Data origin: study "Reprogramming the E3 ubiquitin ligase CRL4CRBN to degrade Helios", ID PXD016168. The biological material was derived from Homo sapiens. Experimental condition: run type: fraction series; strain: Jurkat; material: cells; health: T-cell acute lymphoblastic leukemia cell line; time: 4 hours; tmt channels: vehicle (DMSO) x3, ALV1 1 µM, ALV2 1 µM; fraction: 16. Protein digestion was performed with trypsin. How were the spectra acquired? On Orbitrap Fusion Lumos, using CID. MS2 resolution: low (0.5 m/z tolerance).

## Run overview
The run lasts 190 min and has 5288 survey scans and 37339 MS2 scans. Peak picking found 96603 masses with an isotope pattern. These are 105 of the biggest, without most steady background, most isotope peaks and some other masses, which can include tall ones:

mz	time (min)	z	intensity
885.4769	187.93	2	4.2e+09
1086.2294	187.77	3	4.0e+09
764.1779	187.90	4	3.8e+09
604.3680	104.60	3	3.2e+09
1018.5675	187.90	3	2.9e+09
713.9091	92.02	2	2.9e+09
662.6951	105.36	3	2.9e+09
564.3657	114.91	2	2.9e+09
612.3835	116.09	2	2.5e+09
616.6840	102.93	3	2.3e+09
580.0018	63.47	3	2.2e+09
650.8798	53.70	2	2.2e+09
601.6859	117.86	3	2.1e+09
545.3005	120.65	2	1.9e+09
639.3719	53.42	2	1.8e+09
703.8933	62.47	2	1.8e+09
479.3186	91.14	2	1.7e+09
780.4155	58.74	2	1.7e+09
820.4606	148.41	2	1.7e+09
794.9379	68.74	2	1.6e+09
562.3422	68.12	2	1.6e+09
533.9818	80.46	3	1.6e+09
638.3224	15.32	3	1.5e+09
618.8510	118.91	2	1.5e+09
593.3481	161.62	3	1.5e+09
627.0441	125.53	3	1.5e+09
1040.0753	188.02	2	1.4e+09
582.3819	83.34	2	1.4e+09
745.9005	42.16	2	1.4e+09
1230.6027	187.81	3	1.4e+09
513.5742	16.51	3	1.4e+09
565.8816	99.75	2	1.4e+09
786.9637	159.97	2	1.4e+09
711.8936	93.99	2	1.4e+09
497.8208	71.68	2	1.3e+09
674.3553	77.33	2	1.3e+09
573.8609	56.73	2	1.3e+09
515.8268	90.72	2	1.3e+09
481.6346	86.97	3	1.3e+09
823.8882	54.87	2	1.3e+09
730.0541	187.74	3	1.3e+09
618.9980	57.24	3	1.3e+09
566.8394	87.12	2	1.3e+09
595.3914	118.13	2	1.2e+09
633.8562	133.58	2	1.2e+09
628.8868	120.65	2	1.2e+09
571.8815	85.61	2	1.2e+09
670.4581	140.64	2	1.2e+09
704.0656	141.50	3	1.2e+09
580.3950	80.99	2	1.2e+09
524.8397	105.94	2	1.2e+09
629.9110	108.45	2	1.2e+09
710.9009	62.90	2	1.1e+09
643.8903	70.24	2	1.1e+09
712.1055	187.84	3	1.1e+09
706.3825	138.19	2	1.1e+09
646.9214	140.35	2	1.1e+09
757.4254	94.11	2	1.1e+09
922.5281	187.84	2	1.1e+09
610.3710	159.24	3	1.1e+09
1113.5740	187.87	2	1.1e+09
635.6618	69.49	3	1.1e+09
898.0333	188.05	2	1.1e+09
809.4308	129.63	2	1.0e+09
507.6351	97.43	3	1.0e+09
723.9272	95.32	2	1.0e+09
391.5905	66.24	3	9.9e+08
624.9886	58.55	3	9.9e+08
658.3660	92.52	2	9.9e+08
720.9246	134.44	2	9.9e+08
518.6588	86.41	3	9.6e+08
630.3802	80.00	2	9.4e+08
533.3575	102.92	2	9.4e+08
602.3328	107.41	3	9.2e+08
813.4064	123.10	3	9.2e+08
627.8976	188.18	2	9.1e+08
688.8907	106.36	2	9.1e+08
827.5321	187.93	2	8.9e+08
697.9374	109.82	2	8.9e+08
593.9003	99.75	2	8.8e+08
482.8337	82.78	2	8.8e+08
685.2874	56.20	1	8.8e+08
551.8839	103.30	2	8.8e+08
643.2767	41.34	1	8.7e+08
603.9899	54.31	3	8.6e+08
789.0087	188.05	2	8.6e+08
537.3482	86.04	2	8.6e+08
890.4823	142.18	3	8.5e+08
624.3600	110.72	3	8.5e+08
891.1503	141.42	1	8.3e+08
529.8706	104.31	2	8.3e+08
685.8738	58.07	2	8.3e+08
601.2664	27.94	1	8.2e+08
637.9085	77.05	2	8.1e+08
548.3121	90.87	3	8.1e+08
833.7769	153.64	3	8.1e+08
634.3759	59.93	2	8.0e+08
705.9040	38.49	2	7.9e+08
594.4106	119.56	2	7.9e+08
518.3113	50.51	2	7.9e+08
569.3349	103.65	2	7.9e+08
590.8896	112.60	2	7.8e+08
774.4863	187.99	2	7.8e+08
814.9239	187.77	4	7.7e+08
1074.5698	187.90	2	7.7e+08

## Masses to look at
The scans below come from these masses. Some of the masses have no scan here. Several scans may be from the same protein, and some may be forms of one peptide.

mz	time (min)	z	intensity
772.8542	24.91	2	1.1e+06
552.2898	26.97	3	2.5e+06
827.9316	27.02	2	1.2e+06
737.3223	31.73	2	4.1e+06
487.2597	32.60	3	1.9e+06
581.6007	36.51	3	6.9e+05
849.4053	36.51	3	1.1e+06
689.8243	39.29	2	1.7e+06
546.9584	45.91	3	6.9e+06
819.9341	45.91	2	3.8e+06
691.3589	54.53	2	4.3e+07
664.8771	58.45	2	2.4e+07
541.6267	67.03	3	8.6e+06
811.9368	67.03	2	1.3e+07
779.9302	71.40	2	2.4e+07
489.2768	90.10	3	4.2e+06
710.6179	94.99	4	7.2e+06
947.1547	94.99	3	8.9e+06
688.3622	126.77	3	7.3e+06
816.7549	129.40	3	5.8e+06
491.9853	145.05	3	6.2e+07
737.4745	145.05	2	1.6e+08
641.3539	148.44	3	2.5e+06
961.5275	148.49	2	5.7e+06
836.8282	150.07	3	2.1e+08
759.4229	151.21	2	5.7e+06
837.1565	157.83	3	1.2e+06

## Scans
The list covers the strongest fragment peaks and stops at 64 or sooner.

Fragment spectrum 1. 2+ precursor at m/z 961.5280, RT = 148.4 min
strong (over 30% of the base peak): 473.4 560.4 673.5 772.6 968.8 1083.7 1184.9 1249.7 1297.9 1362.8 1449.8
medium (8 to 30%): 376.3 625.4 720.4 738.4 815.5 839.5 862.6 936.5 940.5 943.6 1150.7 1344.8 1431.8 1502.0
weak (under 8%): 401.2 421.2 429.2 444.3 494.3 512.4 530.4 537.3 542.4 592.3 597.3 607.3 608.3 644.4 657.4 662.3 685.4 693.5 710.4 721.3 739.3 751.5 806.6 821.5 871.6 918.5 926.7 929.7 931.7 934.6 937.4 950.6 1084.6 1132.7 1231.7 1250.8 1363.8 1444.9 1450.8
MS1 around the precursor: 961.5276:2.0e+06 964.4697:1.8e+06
Interpretation: YEQGFITDPVVLSPK(+229.16)
Confidence: 99%
Ion assignments: {"376.3": "y1", "473.4": "y2", "560.4": "y3", "673.5": "y4", "772.6": "y5", "871.6": "y6", "968.8": "y7", "1083.7": "y8", "1184.9": "y9", "1297.9": "y10", "1444.9": "y11", "1502.0": "y12", "751.5": "y12^2", "815.5": "y13^2", "421.2": "b3", "625.4": "b5", "738.4": "b6", "839.5": "b7", "1150.7": "b10", "1249.7": "b11", "1362.8": "b12", "1449.8": "b13", "607.3": "b5-18", "720.4": "b6-18", "821.5": "b7-18", "936.5": "b8-18", "1132.7": "b10-18", "1231.7": "b11-18", "1344.8": "b12-18", "1431.8": "b13-18", "710.4": "a6", "739.3": "b6 M+1", "1084.6": "y8 M+1", "1250.8": "b11 M+1", "1363.8": "b12 M+1", "1450.8": "b13 M+1"}

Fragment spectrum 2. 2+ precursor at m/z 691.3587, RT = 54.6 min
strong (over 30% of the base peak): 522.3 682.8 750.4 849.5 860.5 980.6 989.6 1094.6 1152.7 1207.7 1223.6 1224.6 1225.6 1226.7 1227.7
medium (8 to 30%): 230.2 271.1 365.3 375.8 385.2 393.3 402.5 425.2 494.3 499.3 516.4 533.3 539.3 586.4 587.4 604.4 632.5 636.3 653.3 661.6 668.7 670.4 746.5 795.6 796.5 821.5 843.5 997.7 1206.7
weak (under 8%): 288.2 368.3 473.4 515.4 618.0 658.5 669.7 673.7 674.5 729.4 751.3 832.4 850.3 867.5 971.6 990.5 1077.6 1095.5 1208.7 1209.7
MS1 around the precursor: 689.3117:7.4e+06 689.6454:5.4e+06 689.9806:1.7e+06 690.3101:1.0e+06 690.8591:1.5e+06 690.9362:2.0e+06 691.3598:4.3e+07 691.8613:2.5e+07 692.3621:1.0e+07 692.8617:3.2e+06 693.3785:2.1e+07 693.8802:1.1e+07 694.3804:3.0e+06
Interpretation: (+229.16)-YENNVMNIR
Confidence: 99%
Ion assignments: {"288.2": "y2", "402.5": "y3", "533.3": "y4", "632.5": "y5", "746.5": "y6", "860.5": "y7", "989.6": "y8", "393.3": "b1", "522.3": "b2", "636.3": "b3", "750.4": "b4", "849.5": "b5", "980.6": "b6", "1094.6": "b7", "1207.7": "b8", "385.2": "y3-17", "515.4": "y4-18", "516.4": "y4-17", "729.4": "y6-17", "843.5": "y7-17", "971.6": "y8-18", "832.4": "b5-17", "1077.6": "b7-17", "365.3": "a1", "494.3": "a2", "821.5": "a5", "682.8": "precursor-18^2", "751.3": "b4 M+1", "850.3": "b5 M+1", "990.5": "y8 M+1", "1095.5": "b7 M+1", "1208.7": "b8 M+1"}

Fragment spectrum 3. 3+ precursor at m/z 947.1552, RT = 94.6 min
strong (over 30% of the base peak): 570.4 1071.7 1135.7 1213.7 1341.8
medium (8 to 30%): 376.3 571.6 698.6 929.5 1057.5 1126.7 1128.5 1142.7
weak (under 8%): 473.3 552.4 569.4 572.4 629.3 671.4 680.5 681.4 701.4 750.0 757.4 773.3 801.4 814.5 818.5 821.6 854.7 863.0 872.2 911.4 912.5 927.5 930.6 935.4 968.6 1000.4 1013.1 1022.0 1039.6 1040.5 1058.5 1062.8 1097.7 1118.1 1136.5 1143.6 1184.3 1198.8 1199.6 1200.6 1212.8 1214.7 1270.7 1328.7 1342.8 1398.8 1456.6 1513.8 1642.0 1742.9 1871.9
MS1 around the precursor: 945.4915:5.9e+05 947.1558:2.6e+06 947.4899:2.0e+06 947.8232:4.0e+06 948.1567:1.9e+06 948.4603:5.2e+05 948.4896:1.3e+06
Interpretation: (+229.16)-AAAEELQEAAGAGDGATENGVQPPK(+229.16)
Confidence: 99%
Ion assignments: {"376.3": "y1", "473.3": "y2", "570.4": "y3", "698.6": "y4", "854.7": "y6", "968.6": "y7", "1097.7": "y8", "1198.8": "y9", "701.4": "b5", "814.5": "b6", "1142.7": "b9", "1213.7": "b10", "1270.7": "b11", "1341.8": "b12", "671.4": "b12^2", "1398.8": "b13", "1513.8": "b14", "1642.0": "b16", "821.6": "b16^2", "1742.9": "b17", "872.2": "b17^2", "1871.9": "b18", "1022.0": "b20^2", "1135.7": "b22^2", "552.4": "y3-18", "680.5": "y4-18", "681.4": "y4-17", "927.5": "b18-18^2", "1062.8": "b21-18^2", "1126.7": "b22-18^2", "1071.7": "b21^2 or b8", "571.6": "y3 M+1", "1143.6": "b9 M+1", "1214.7": "b10 M+1", "1342.8": "b12 M+1"}

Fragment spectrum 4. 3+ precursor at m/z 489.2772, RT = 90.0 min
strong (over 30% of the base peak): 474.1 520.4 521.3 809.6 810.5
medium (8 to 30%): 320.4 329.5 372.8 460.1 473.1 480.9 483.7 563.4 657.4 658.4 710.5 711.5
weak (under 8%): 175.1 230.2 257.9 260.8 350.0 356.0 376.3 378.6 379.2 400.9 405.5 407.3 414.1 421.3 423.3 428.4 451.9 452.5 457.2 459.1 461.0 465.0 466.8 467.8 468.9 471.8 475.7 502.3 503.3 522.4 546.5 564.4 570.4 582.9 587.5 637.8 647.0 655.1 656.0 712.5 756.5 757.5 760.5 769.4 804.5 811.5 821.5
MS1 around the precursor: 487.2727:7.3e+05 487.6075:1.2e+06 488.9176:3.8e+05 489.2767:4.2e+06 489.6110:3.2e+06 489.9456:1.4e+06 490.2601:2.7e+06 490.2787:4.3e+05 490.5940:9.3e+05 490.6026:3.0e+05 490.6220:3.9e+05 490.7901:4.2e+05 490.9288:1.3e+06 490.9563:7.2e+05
Interpretation: (+229.16)-AVYFVHPTFR
Confidence: 99%
Ion assignments: {"175.1": "y1", "423.3": "y3", "520.4": "y4", "657.4": "y5", "329.5": "y5^2", "756.5": "y6", "452.5": "y7^2", "563.4": "b3", "710.5": "b4", "809.6": "b5", "474.1": "b6^2", "502.3": "y4-18", "320.4": "y5-18^2", "483.7": "precursor-18^3", "564.4": "b3 M+1"}

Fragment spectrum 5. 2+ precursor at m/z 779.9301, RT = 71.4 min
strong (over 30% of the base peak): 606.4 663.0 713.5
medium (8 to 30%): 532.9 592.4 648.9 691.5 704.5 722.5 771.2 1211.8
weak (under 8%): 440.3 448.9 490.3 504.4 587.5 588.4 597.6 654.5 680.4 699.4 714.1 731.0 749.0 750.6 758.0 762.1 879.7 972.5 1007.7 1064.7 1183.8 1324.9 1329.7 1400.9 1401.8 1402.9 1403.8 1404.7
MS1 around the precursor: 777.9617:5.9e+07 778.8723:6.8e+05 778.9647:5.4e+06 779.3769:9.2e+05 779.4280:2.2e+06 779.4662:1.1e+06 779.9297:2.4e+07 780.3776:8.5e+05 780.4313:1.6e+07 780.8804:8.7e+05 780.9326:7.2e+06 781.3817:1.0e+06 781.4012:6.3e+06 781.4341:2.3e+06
Interpretation: (+229.16)-K(+229.16)YEQGFITD
Confidence: 99%
Ion assignments: {"587.5": "b1", "750.6": "b2", "879.7": "b3", "1007.7": "b4", "504.4": "b4^2", "1064.7": "b5", "532.9": "b5^2", "1211.8": "b6", "606.4": "b6^2", "1324.9": "b7", "663.0": "b7^2", "713.5": "b8^2", "704.5": "b8-18^2", "722.5": "a2", "771.2": "precursor-18^2", "588.4": "b1 M+1"}

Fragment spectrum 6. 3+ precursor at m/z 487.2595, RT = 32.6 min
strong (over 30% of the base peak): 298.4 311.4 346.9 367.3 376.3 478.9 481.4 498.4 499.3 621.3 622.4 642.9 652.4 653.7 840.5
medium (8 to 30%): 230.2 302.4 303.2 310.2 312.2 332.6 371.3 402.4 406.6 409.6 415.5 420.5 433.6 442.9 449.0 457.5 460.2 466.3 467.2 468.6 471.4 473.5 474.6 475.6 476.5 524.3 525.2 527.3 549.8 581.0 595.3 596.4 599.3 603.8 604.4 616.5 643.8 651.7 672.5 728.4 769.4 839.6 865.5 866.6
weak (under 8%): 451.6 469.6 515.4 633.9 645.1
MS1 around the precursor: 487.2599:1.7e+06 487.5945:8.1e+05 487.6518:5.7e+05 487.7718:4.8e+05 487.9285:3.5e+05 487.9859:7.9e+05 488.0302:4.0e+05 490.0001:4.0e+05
Interpretation: (+229.16)-GGPGPPFPPDHR
Confidence: 99%
Ion assignments: {"524.3": "y4", "621.3": "y5", "311.4": "y5^2", "865.5": "y7", "433.6": "y7^2", "498.4": "b4", "595.3": "b5", "346.9": "b6^2", "839.6": "b7", "420.5": "b7^2", "481.4": "precursor-18^3"}

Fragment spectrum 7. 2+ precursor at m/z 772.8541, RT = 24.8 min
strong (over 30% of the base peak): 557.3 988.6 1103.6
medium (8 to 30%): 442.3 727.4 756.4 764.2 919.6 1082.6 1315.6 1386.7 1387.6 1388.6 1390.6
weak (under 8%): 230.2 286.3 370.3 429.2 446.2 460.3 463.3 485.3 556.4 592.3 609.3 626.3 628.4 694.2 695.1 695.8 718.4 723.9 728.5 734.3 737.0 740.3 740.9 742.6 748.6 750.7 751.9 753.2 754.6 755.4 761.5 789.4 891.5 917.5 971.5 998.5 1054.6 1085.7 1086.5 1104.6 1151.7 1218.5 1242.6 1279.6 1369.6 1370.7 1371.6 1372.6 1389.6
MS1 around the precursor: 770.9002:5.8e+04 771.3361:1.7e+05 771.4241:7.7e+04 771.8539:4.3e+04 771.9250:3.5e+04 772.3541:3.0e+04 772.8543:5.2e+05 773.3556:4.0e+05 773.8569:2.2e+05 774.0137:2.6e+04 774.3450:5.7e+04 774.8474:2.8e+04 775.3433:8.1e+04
Interpretation: (+229.16)-PDDAQYYC(+57.02)QR
Confidence: 99%
Ion assignments: {"463.3": "y3", "626.3": "y4", "789.4": "y5", "917.5": "y6", "988.6": "y7", "1103.6": "y8", "1218.5": "y9", "442.3": "b2", "557.3": "b3", "628.4": "b4", "756.4": "b5", "919.6": "b6", "1082.6": "b7", "1242.6": "b8", "1370.7": "b9", "446.2": "y3-17", "609.3": "y4-17", "1085.7": "y8-18", "764.2": "precursor-18^2", "1104.6": "y8 M+1", "1371.6": "b9 M+1"}

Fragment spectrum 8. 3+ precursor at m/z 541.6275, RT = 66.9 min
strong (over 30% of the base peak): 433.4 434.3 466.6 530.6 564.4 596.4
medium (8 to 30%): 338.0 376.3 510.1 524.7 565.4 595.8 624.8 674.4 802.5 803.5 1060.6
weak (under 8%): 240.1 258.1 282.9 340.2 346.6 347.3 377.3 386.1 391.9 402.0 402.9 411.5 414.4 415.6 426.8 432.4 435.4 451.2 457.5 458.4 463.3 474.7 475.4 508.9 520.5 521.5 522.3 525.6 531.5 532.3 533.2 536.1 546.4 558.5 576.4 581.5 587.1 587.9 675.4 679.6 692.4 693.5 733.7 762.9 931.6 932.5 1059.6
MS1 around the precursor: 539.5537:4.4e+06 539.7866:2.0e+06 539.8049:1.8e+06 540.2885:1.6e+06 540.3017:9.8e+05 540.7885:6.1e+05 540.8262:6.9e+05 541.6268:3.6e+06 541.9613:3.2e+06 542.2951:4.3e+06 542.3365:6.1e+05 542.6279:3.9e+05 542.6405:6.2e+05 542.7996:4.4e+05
Interpretation: (+229.16)-LAMEQEQMGK(+229.16)
Confidence: 99%
Ion assignments: {"376.3": "y1", "433.4": "y2", "564.4": "y3", "692.4": "y4", "475.4": "y6^2", "414.4": "b2", "674.4": "b4", "802.5": "b5", "466.6": "b6^2", "1059.6": "b7", "530.6": "b7^2", "595.8": "b8^2", "624.8": "b9^2", "546.4": "y3-18", "803.5": "y5-18", "1060.6": "y7-18", "338.0": "b4^2 or y4-18^2", "377.3": "y1 M+1", "434.3": "y2 M+1"}

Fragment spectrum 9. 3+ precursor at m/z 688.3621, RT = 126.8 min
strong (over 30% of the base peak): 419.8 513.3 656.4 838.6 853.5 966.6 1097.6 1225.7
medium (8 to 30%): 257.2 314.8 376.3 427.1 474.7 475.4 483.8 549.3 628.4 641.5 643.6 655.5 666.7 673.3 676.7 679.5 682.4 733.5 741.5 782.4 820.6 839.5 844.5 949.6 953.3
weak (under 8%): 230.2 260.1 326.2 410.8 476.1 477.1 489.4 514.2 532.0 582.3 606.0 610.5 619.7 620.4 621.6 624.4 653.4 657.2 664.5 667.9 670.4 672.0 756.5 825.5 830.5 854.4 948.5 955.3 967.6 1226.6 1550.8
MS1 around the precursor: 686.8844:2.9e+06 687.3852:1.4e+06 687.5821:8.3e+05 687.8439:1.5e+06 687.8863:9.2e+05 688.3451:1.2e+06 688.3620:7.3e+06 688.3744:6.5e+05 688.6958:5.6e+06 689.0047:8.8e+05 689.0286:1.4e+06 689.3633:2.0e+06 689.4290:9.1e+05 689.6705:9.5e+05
Interpretation: (+229.16)-YMEEAIMQPLDHK(+229.16)
Confidence: 99%
Ion assignments: {"376.3": "y1", "513.3": "y2", "257.2": "y2^2", "628.4": "y3", "314.8": "y3^2", "741.5": "y4", "838.6": "y5", "419.8": "y5^2", "966.6": "y6", "1097.6": "y7", "606.0": "y8^2", "641.5": "y9^2", "653.4": "b3", "782.4": "b4", "853.5": "b5", "1225.7": "b8", "1550.8": "b11", "844.5": "b12^2", "610.5": "y3-18", "820.6": "y5-18", "949.6": "y6-17", "825.5": "a5", "474.7": "b6-18^2 or y6-18^2", "483.8": "y6^2 or b6^2", "549.3": "y7^2 or b7^2", "682.4": "precursor-18^3", "514.2": "y2 M+1", "839.5": "y5 M+1", "854.4": "b5 M+1", "967.6": "y6 M+1", "1226.6": "b8 M+1"}

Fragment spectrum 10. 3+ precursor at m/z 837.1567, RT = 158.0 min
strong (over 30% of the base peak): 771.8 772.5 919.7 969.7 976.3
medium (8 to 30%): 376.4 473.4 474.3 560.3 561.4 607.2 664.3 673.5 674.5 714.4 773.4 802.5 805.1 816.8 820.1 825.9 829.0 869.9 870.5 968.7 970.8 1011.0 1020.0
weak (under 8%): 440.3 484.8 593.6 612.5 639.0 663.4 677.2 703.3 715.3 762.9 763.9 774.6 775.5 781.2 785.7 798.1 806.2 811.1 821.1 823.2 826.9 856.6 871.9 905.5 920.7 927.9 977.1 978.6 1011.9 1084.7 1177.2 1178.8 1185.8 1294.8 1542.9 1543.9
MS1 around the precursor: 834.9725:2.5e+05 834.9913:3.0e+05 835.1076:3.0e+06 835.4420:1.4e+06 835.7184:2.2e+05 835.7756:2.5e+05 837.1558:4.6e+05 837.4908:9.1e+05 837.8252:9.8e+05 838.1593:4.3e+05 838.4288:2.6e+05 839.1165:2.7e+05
Relative to scan 1, this peptide measures about 587.41 Da heavier. Recurring here: scan 1's y1, y2, y3, y4, y5 and y7.
Interpretation: (+229.16)-K(+229.16)YEQ(+0.98)GFITDPVVLSPK(+229.16)
Confidence: 90%
Ion assignments: {"376.4": "y1", "473.4": "y2", "560.3": "y3", "673.5": "y4", "772.5": "y5", "968.7": "y7", "607.2": "b6^2", "771.8": "b9^2", "820.1": "b10^2", "869.9": "b11^2", "811.1": "b10-18^2", "474.3": "y2 M+1", "561.4": "y3 M+1", "773.4": "y5 M+1"}

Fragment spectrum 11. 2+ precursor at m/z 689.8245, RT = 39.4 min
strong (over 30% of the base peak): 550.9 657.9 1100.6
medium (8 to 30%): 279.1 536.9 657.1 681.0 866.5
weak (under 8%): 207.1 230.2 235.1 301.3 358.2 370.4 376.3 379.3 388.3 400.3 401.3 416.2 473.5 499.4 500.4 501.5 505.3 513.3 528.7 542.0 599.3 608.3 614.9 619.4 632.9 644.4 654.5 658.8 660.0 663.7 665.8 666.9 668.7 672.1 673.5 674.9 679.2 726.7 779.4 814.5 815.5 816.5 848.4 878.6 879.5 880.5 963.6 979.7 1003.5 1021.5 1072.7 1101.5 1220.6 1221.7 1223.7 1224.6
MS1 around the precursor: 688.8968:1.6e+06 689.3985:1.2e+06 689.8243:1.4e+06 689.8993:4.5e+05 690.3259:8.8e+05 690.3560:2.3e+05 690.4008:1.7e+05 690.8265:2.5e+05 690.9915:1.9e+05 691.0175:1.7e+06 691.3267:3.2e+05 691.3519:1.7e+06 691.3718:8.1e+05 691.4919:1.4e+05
Interpretation: (+229.16)-QFNC(+57.02)SPHPY
Confidence: 99%
Ion assignments: {"279.1": "y2", "513.3": "y4", "1021.5": "y8", "358.2": "b1", "505.3": "b2", "619.4": "b3", "779.4": "b4", "866.5": "b5", "963.6": "b6", "1100.6": "b7", "550.9": "b7^2", "848.4": "b5-18", "1072.7": "a7", "681.0": "precursor-18^2", "1101.5": "b7 M+1"}

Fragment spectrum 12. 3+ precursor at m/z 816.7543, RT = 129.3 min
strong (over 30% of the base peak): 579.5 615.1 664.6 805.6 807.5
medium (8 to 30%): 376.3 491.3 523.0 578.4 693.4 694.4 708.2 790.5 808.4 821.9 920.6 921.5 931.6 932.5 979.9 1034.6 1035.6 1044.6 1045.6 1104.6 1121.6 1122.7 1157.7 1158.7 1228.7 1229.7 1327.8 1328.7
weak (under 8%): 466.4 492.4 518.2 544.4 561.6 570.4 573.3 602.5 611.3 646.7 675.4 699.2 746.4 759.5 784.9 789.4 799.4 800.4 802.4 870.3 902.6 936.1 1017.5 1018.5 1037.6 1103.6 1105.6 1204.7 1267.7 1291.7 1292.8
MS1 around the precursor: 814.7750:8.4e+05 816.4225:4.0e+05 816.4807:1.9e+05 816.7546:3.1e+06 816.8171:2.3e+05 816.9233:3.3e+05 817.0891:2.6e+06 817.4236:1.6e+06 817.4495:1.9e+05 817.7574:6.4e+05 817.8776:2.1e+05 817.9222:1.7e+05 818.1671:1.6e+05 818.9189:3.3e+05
Interpretation: (+229.16)-EVDADGDLIAVSNLNDSDK(+229.16)
Confidence: 99%
Ion assignments: {"376.3": "y1", "491.3": "y2", "578.4": "y3", "693.4": "y4", "807.5": "y5", "920.6": "y6", "1034.6": "y7", "1121.6": "y8", "1291.7": "y10", "646.7": "y10^2", "573.3": "b3", "931.6": "b7", "1044.6": "b8", "523.0": "b8^2", "1157.7": "b9", "579.5": "b9^2", "1228.7": "b10", "615.1": "b10^2", "1327.8": "b11", "664.6": "b11^2", "708.2": "b12^2", "821.9": "b14^2", "936.1": "b16^2", "979.9": "b17^2", "675.4": "y4-18", "789.4": "y5-18", "790.5": "y5-17", "902.6": "y6-18", "1017.5": "y7-17", "1103.6": "y8-18", "1104.6": "y8-17", "570.4": "b9-18^2", "492.4": "y2 M+1", "808.4": "y5 M+1", "921.5": "y6 M+1", "932.5": "b7 M+1", "1018.5": "y7-17 M+1", "1035.6": "y7 M+1", "1105.6": "y8-17 M+1", "1122.7": "y8 M+1", "1229.7": "b10 M+1", "1292.8": "y10 M+1"}

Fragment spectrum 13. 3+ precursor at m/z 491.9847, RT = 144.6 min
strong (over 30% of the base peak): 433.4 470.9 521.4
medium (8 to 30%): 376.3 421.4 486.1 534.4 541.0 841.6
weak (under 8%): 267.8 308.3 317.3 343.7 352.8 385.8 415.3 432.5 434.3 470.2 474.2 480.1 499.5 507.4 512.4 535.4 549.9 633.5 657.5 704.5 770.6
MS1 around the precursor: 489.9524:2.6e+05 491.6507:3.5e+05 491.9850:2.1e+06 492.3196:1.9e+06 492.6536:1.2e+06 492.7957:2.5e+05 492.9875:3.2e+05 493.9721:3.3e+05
Interpretation: (+229.16)-VSQLLAVTGK(+229.16)
Confidence: 99%
Ion assignments: {"376.3": "y1", "433.4": "y2", "534.4": "y3", "633.5": "y4", "317.3": "y4^2", "704.5": "y5", "657.5": "b4", "770.6": "b5", "385.8": "b5^2", "841.6": "b6", "421.4": "b6^2", "470.9": "b7^2", "521.4": "b8^2", "549.9": "b9^2", "512.4": "b8-18^2", "541.0": "b9-18^2", "486.1": "precursor-18^3", "434.3": "y2 M+1", "535.4": "y3 M+1"}

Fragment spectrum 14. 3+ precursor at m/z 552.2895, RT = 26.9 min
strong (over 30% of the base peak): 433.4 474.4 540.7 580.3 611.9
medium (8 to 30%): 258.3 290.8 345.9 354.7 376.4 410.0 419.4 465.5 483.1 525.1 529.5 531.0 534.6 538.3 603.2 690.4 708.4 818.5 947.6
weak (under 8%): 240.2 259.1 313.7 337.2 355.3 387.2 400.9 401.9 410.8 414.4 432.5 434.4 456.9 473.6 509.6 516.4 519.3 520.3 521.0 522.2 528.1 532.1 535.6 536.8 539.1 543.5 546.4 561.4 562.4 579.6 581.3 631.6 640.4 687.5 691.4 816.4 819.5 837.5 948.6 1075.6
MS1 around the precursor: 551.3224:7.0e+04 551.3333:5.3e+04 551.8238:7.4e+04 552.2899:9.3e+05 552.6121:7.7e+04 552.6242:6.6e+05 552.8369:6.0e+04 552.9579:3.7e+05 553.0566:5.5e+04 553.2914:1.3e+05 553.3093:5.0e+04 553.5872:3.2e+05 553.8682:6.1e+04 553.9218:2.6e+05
Relative to scan 8, the neutral mass is about 31.99 Da heavier. Recurring here: scan 8's b2, y1 and y2. Moved by the same mass, divided by the ion's charge: scan 8's b8^2 to 611.9, b9^2 to 640.4.
Interpretation: (+229.16)-LAM(+15.99)EQEQM(+15.99)GK(+229.16)
Confidence: 99%
Ion assignments: {"376.4": "y1", "433.4": "y2", "580.3": "y3", "290.8": "y3^2", "708.4": "y4", "837.5": "y5", "419.4": "y5^2", "414.4": "b2", "561.4": "b3", "690.4": "b4", "818.5": "b5", "410.0": "b5^2", "947.6": "b6", "474.4": "b6^2", "1075.6": "b7", "538.3": "b7^2", "611.9": "b8^2", "640.4": "b9^2", "543.5": "b3-18", "400.9": "b5-18^2", "465.5": "b6-18^2", "529.5": "b7-18^2", "345.9": "b4^2 or y4-18^2", "434.4": "y2 M+1", "581.3": "y3 M+1"}

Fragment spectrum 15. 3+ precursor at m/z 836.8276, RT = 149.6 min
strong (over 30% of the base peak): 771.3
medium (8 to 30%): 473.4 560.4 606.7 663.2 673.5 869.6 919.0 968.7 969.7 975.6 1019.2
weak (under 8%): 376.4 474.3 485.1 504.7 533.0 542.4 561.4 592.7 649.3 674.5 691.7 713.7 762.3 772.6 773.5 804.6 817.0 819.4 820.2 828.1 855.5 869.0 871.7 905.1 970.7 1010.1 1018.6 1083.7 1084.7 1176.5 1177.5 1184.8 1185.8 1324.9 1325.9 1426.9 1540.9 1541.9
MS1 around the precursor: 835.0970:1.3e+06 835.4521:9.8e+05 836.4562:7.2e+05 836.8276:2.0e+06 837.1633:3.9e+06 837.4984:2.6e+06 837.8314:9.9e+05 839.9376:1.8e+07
Relative to scan 10, the neutral mass is about 0.99 Da lighter. Shared peaks include that scan's b9^2, y1, y2, y3, y4, y5 and y7.
Interpretation: (+229.16)-K(+229.16)YEQGFITDPVVLSPK(+229.16)
Confidence: 99%
Ion assignments: {"376.4": "y1", "473.4": "y2", "560.4": "y3", "673.5": "y4", "772.6": "y5", "871.7": "y6", "968.7": "y7", "1083.7": "y8", "1184.8": "y9", "606.7": "b6^2", "663.2": "b7^2", "713.7": "b8^2", "1540.9": "b9", "771.3": "b9^2", "869.0": "b11^2", "919.0": "b12^2", "975.6": "b13^2", "1018.6": "b14^2", "474.3": "y2 M+1", "561.4": "y3 M+1", "674.5": "y4 M+1", "773.5": "y5 M+1", "969.7": "y7 M+1", "1185.8": "y9 M+1"}

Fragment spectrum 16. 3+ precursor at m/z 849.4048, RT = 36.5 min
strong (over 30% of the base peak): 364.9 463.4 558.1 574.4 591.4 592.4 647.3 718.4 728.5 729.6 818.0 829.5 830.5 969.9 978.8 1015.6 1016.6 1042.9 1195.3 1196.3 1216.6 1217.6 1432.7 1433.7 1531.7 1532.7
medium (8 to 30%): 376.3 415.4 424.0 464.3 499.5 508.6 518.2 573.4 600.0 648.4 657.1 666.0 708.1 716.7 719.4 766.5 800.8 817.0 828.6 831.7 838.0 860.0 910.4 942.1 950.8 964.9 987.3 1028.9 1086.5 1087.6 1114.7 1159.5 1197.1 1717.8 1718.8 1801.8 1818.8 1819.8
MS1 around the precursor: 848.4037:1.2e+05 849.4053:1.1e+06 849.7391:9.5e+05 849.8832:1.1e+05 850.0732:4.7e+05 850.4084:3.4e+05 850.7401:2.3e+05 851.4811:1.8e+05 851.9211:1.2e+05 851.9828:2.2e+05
Interpretation: (+229.16)-C(+57.02)QEAQN(-17.03)GSESEVWTHQSK(+229.16)
Confidence: 65%
Lower-ranked matches: (+229.16)-C(+57.02)QEAQ(-17.03)NGSESEVWTHQSK(+229.16) [5%]
Too few site-determining ions to place the modification firmly.
Ion assignments (top candidate): {"376.3": "y1", "463.4": "y2", "591.4": "y3", "728.5": "y4", "364.9": "y4^2", "829.5": "y5", "415.4": "y5^2", "1015.6": "y6", "508.6": "y6^2", "1114.7": "y7", "558.1": "y7^2", "666.0": "y9^2", "950.8": "y15^2", "518.2": "b2", "647.3": "b3", "718.4": "b4", "424.0": "b5^2", "1216.6": "b9", "1432.7": "b11", "716.7": "b11^2", "1531.7": "b12", "766.5": "b12^2", "1717.8": "b13", "1818.8": "b14", "978.8": "b15^2", "1042.9": "b16^2", "573.4": "y3-18", "574.4": "y3-17", "657.1": "y9-18^2", "600.0": "b9-18^2", "708.1": "b11-18^2", "1801.8": "b14-17", "464.3": "y2 M+1", "592.4": "y3 M+1", "648.4": "b3 M+1", "719.4": "b4 M+1", "729.6": "y4 M+1", "830.5": "y5 M+1", "1016.6": "y6 M+1", "1433.7": "b11 M+1", "1819.8": "b14 M+1"}

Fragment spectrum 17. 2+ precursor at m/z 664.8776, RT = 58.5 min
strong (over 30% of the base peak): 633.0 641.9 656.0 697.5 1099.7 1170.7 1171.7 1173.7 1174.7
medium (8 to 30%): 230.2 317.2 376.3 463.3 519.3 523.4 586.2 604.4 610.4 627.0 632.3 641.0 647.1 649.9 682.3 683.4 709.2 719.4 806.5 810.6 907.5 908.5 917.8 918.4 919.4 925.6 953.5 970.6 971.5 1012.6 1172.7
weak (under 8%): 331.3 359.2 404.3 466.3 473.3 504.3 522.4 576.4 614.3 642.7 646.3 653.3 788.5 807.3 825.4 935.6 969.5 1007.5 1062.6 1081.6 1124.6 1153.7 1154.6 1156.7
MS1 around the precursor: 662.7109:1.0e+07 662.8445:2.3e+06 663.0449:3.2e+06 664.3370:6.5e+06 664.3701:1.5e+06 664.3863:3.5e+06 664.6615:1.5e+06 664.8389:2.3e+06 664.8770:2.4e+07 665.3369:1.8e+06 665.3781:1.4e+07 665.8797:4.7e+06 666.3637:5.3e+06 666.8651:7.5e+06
Interpretation: (+229.16)-SSSDFISK(+229.16)
Confidence: 95%
Ion assignments: {"576.4": "y3", "925.6": "y6", "1012.6": "y7", "317.2": "b1", "404.3": "b2", "953.5": "b7", "359.2": "y1-17", "907.5": "y6-18", "908.5": "y6-17", "473.3": "b3-18", "935.6": "b7-18", "376.3": "y1 or a2", "463.3": "y2 or a3", "656.0": "precursor-18^2"}

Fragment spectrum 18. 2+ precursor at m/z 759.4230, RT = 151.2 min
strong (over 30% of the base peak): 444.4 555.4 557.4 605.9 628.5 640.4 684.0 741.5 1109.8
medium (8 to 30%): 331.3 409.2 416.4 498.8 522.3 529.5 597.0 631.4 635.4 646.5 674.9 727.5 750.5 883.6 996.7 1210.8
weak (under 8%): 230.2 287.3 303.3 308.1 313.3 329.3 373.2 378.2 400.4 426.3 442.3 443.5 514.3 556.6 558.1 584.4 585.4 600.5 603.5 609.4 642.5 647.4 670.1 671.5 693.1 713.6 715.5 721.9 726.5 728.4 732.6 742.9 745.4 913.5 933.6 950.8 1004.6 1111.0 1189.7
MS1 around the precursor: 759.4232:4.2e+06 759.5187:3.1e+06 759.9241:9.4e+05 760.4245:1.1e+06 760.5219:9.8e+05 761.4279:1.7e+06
Interpretation: (+229.16)-VGQAGLQLLTSSD
Confidence: 99%
Ion assignments: {"308.1": "y3", "409.2": "y4", "522.3": "y5", "635.4": "y6", "933.6": "y9", "1004.6": "y10", "1189.7": "y12", "329.3": "b1", "514.3": "b3", "585.4": "b4", "642.5": "b5", "883.6": "b7", "996.7": "b8", "1109.8": "b9", "1210.8": "b10", "745.4": "y7-18", "557.4": "a4", "727.5": "a6", "750.5": "precursor-18^2", "1111.0": "b9 M+1"}

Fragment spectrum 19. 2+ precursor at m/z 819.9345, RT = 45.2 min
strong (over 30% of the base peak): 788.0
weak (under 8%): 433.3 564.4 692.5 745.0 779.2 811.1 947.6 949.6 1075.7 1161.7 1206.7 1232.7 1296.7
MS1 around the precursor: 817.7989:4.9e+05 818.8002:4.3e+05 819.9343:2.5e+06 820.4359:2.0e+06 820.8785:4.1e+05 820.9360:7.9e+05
Relative to scan 14, the neutral mass is about 15.99 Da lighter. Recurring here: scan 14's b6, b7 and y2. Shifted by that mass: scan 14's y3 to 564.4, y4 to 692.5.
Interpretation: (+229.16)-LAM(+15.99)EQEQMGK(+229.16)
Confidence: 90%
Ion assignments: {"433.3": "y2", "564.4": "y3", "692.5": "y4", "947.6": "b6", "1075.7": "b7", "1206.7": "b8", "811.1": "precursor-18^2"}

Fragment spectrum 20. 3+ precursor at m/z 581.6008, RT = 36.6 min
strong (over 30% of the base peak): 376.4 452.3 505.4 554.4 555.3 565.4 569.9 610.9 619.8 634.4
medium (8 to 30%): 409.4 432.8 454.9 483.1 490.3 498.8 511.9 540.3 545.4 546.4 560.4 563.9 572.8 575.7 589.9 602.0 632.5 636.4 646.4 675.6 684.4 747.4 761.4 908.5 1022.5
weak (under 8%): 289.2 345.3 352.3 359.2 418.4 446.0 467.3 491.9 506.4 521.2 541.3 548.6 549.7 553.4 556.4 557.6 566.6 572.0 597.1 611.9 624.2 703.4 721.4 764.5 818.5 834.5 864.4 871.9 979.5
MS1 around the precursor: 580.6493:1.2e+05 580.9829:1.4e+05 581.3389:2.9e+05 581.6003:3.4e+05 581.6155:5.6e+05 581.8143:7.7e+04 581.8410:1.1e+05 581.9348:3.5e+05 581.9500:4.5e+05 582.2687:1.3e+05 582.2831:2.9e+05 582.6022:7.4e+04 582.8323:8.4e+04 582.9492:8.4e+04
Interpretation: (+229.16)-EEASADM(+15.99)QADFQR
Confidence: 45%
Ion assignments: {"565.4": "y4", "636.4": "y5", "764.5": "y6", "359.2": "b1", "646.4": "b4", "979.5": "b7", "490.3": "b7^2", "554.4": "b8^2", "589.9": "b9^2", "540.3": "y9-18^2", "545.4": "b8-18^2", "575.7": "precursor-18^3"}

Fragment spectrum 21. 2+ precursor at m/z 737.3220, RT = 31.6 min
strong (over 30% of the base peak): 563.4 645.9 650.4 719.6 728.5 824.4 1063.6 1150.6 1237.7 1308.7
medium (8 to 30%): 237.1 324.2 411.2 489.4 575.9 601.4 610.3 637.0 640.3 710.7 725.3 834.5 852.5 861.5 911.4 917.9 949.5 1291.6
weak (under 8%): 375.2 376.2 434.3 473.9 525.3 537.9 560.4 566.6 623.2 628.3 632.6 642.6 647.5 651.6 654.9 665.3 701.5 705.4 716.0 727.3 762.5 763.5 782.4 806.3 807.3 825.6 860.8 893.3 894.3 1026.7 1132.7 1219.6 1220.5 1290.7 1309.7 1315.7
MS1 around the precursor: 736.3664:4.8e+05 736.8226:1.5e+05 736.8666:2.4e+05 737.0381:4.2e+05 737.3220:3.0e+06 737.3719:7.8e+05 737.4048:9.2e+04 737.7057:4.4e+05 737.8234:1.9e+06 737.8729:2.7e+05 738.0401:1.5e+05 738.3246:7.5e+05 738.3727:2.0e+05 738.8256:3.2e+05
Interpretation: (+229.16)-GFESPSDNSSAM(+15.99)
Confidence: 99%
Ion assignments: {"237.1": "y2", "324.2": "y3", "411.2": "y4", "525.3": "y5", "640.3": "y6", "727.3": "y7", "824.4": "y8", "911.4": "y9", "434.3": "b2", "563.4": "b3", "650.4": "b4", "834.5": "b6", "949.5": "b7", "1063.6": "b8", "1150.6": "b9", "1237.7": "b10", "1308.7": "b11", "623.2": "y6-17", "806.3": "y8-18", "807.3": "y8-17", "893.3": "y9-18", "894.3": "y9-17", "1132.7": "b9-18", "1219.6": "b10-18", "1290.7": "b11-18", "1291.6": "b11-17", "719.6": "a5", "728.5": "precursor-18^2", "1309.7": "b11 M+1"}

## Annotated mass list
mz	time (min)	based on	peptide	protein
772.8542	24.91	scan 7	(+229.16)-PDDAQYYC(+57.02)QR	SUGT1
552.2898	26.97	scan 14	(+229.16)-LAM(+15.99)EQEQM(+15.99)GK(+229.16)	WDR33
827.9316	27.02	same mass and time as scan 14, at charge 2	(+229.16)-LAM(+15.99)EQEQM(+15.99)GK(+229.16)	WDR33
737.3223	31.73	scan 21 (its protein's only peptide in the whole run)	(+229.16)-GFESPSDNSSAM(+15.99)	ARPC5 (rests on one peptide)
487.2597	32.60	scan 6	(+229.16)-GGPGPPFPPDHR	WDR33
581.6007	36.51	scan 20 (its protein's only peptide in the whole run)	(+229.16)-EEASADM(+15.99)QADFQR (only a guess)	MUSK, if the peptide is right (rests on one peptide)
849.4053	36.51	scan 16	(+229.16)-C(+57.02)QEAQN(-17.03)GSESEVWTHQSK(+229.16) (uncertain)	SUGT1, if the peptide is right
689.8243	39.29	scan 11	(+229.16)-QFNC(+57.02)SPHPY	PPP3CB (or a close relative)
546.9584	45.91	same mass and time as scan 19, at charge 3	(+229.16)-LAM(+15.99)EQEQMGK(+229.16)	WDR33
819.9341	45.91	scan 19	(+229.16)-LAM(+15.99)EQEQMGK(+229.16)	WDR33
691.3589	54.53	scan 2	(+229.16)-YENNVMNIR	PPP3CB (or a close relative)
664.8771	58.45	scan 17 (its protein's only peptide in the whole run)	(+229.16)-SSSDFISK(+229.16)	MTUS1 (rests on one peptide)
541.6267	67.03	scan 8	(+229.16)-LAMEQEQMGK(+229.16)	WDR33
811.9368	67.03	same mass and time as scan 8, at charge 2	(+229.16)-LAMEQEQMGK(+229.16)	WDR33
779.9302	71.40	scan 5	(+229.16)-K(+229.16)YEQGFITD	IMPDH2
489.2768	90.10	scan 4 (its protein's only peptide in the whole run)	(+229.16)-AVYFVHPTFR	GDAP2 (rests on one peptide)
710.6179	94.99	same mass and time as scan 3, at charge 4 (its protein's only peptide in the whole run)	(+229.16)-AAAEELQEAAGAGDGATENGVQPPK(+229.16)	RPF1 (rests on one peptide)
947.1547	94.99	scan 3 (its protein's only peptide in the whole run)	(+229.16)-AAAEELQEAAGAGDGATENGVQPPK(+229.16)	RPF1 (rests on one peptide)
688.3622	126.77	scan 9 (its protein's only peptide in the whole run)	(+229.16)-YMEEAIMQPLDHK(+229.16)	PTS (rests on one peptide)
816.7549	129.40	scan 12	(+229.16)-EVDADGDLIAVSNLNDSDK(+229.16)	GSDME
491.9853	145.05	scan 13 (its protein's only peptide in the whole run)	(+229.16)-VSQLLAVTGK(+229.16)	CBFB (rests on one peptide)
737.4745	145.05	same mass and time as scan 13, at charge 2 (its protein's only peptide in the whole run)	(+229.16)-VSQLLAVTGK(+229.16)	CBFB (rests on one peptide)
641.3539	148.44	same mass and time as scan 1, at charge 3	YEQGFITDPVVLSPK(+229.16)	IMPDH2
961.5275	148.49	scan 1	YEQGFITDPVVLSPK(+229.16)	IMPDH2
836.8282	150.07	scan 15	(+229.16)-K(+229.16)YEQGFITDPVVLSPK(+229.16)	IMPDH2
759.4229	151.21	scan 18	(+229.16)-VGQAGLQLLTSSD	SUGT1
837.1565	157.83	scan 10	(+229.16)-K(+229.16)YEQ(+0.98)GFITDPVVLSPK(+229.16)	IMPDH2

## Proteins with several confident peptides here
- Scans 1, 5, 10 and 15: 3 peptides of Inosine-5'-monophosphate dehydrogenase 2 (IMPDH2, P12268). These scans cover residues 109-124 of its 514 residues.
- Scans 2 and 11: 2 peptides of Serine/threonine-protein phosphatase 2B catalytic subunit beta isoform (PPP3CB, P16298). These scans cover residues 333-350 of its 524 residues. Each could also come from a close relative.
- Scans 6, 8, 14 and 19: 2 peptides of pre-mRNA 3' end processing protein WDR33 (WDR33, Q9C0J8). These scans cover residues 452-461 and 1048-1059 of its 1336 residues.
- Scans 7 and 18: 2 peptides of Protein SGT1 homolog (SUGT1, Q9Y2Z0). These scans cover residues 42-51 and 117-129 of its 365 residues. Scan 16 may belong here too.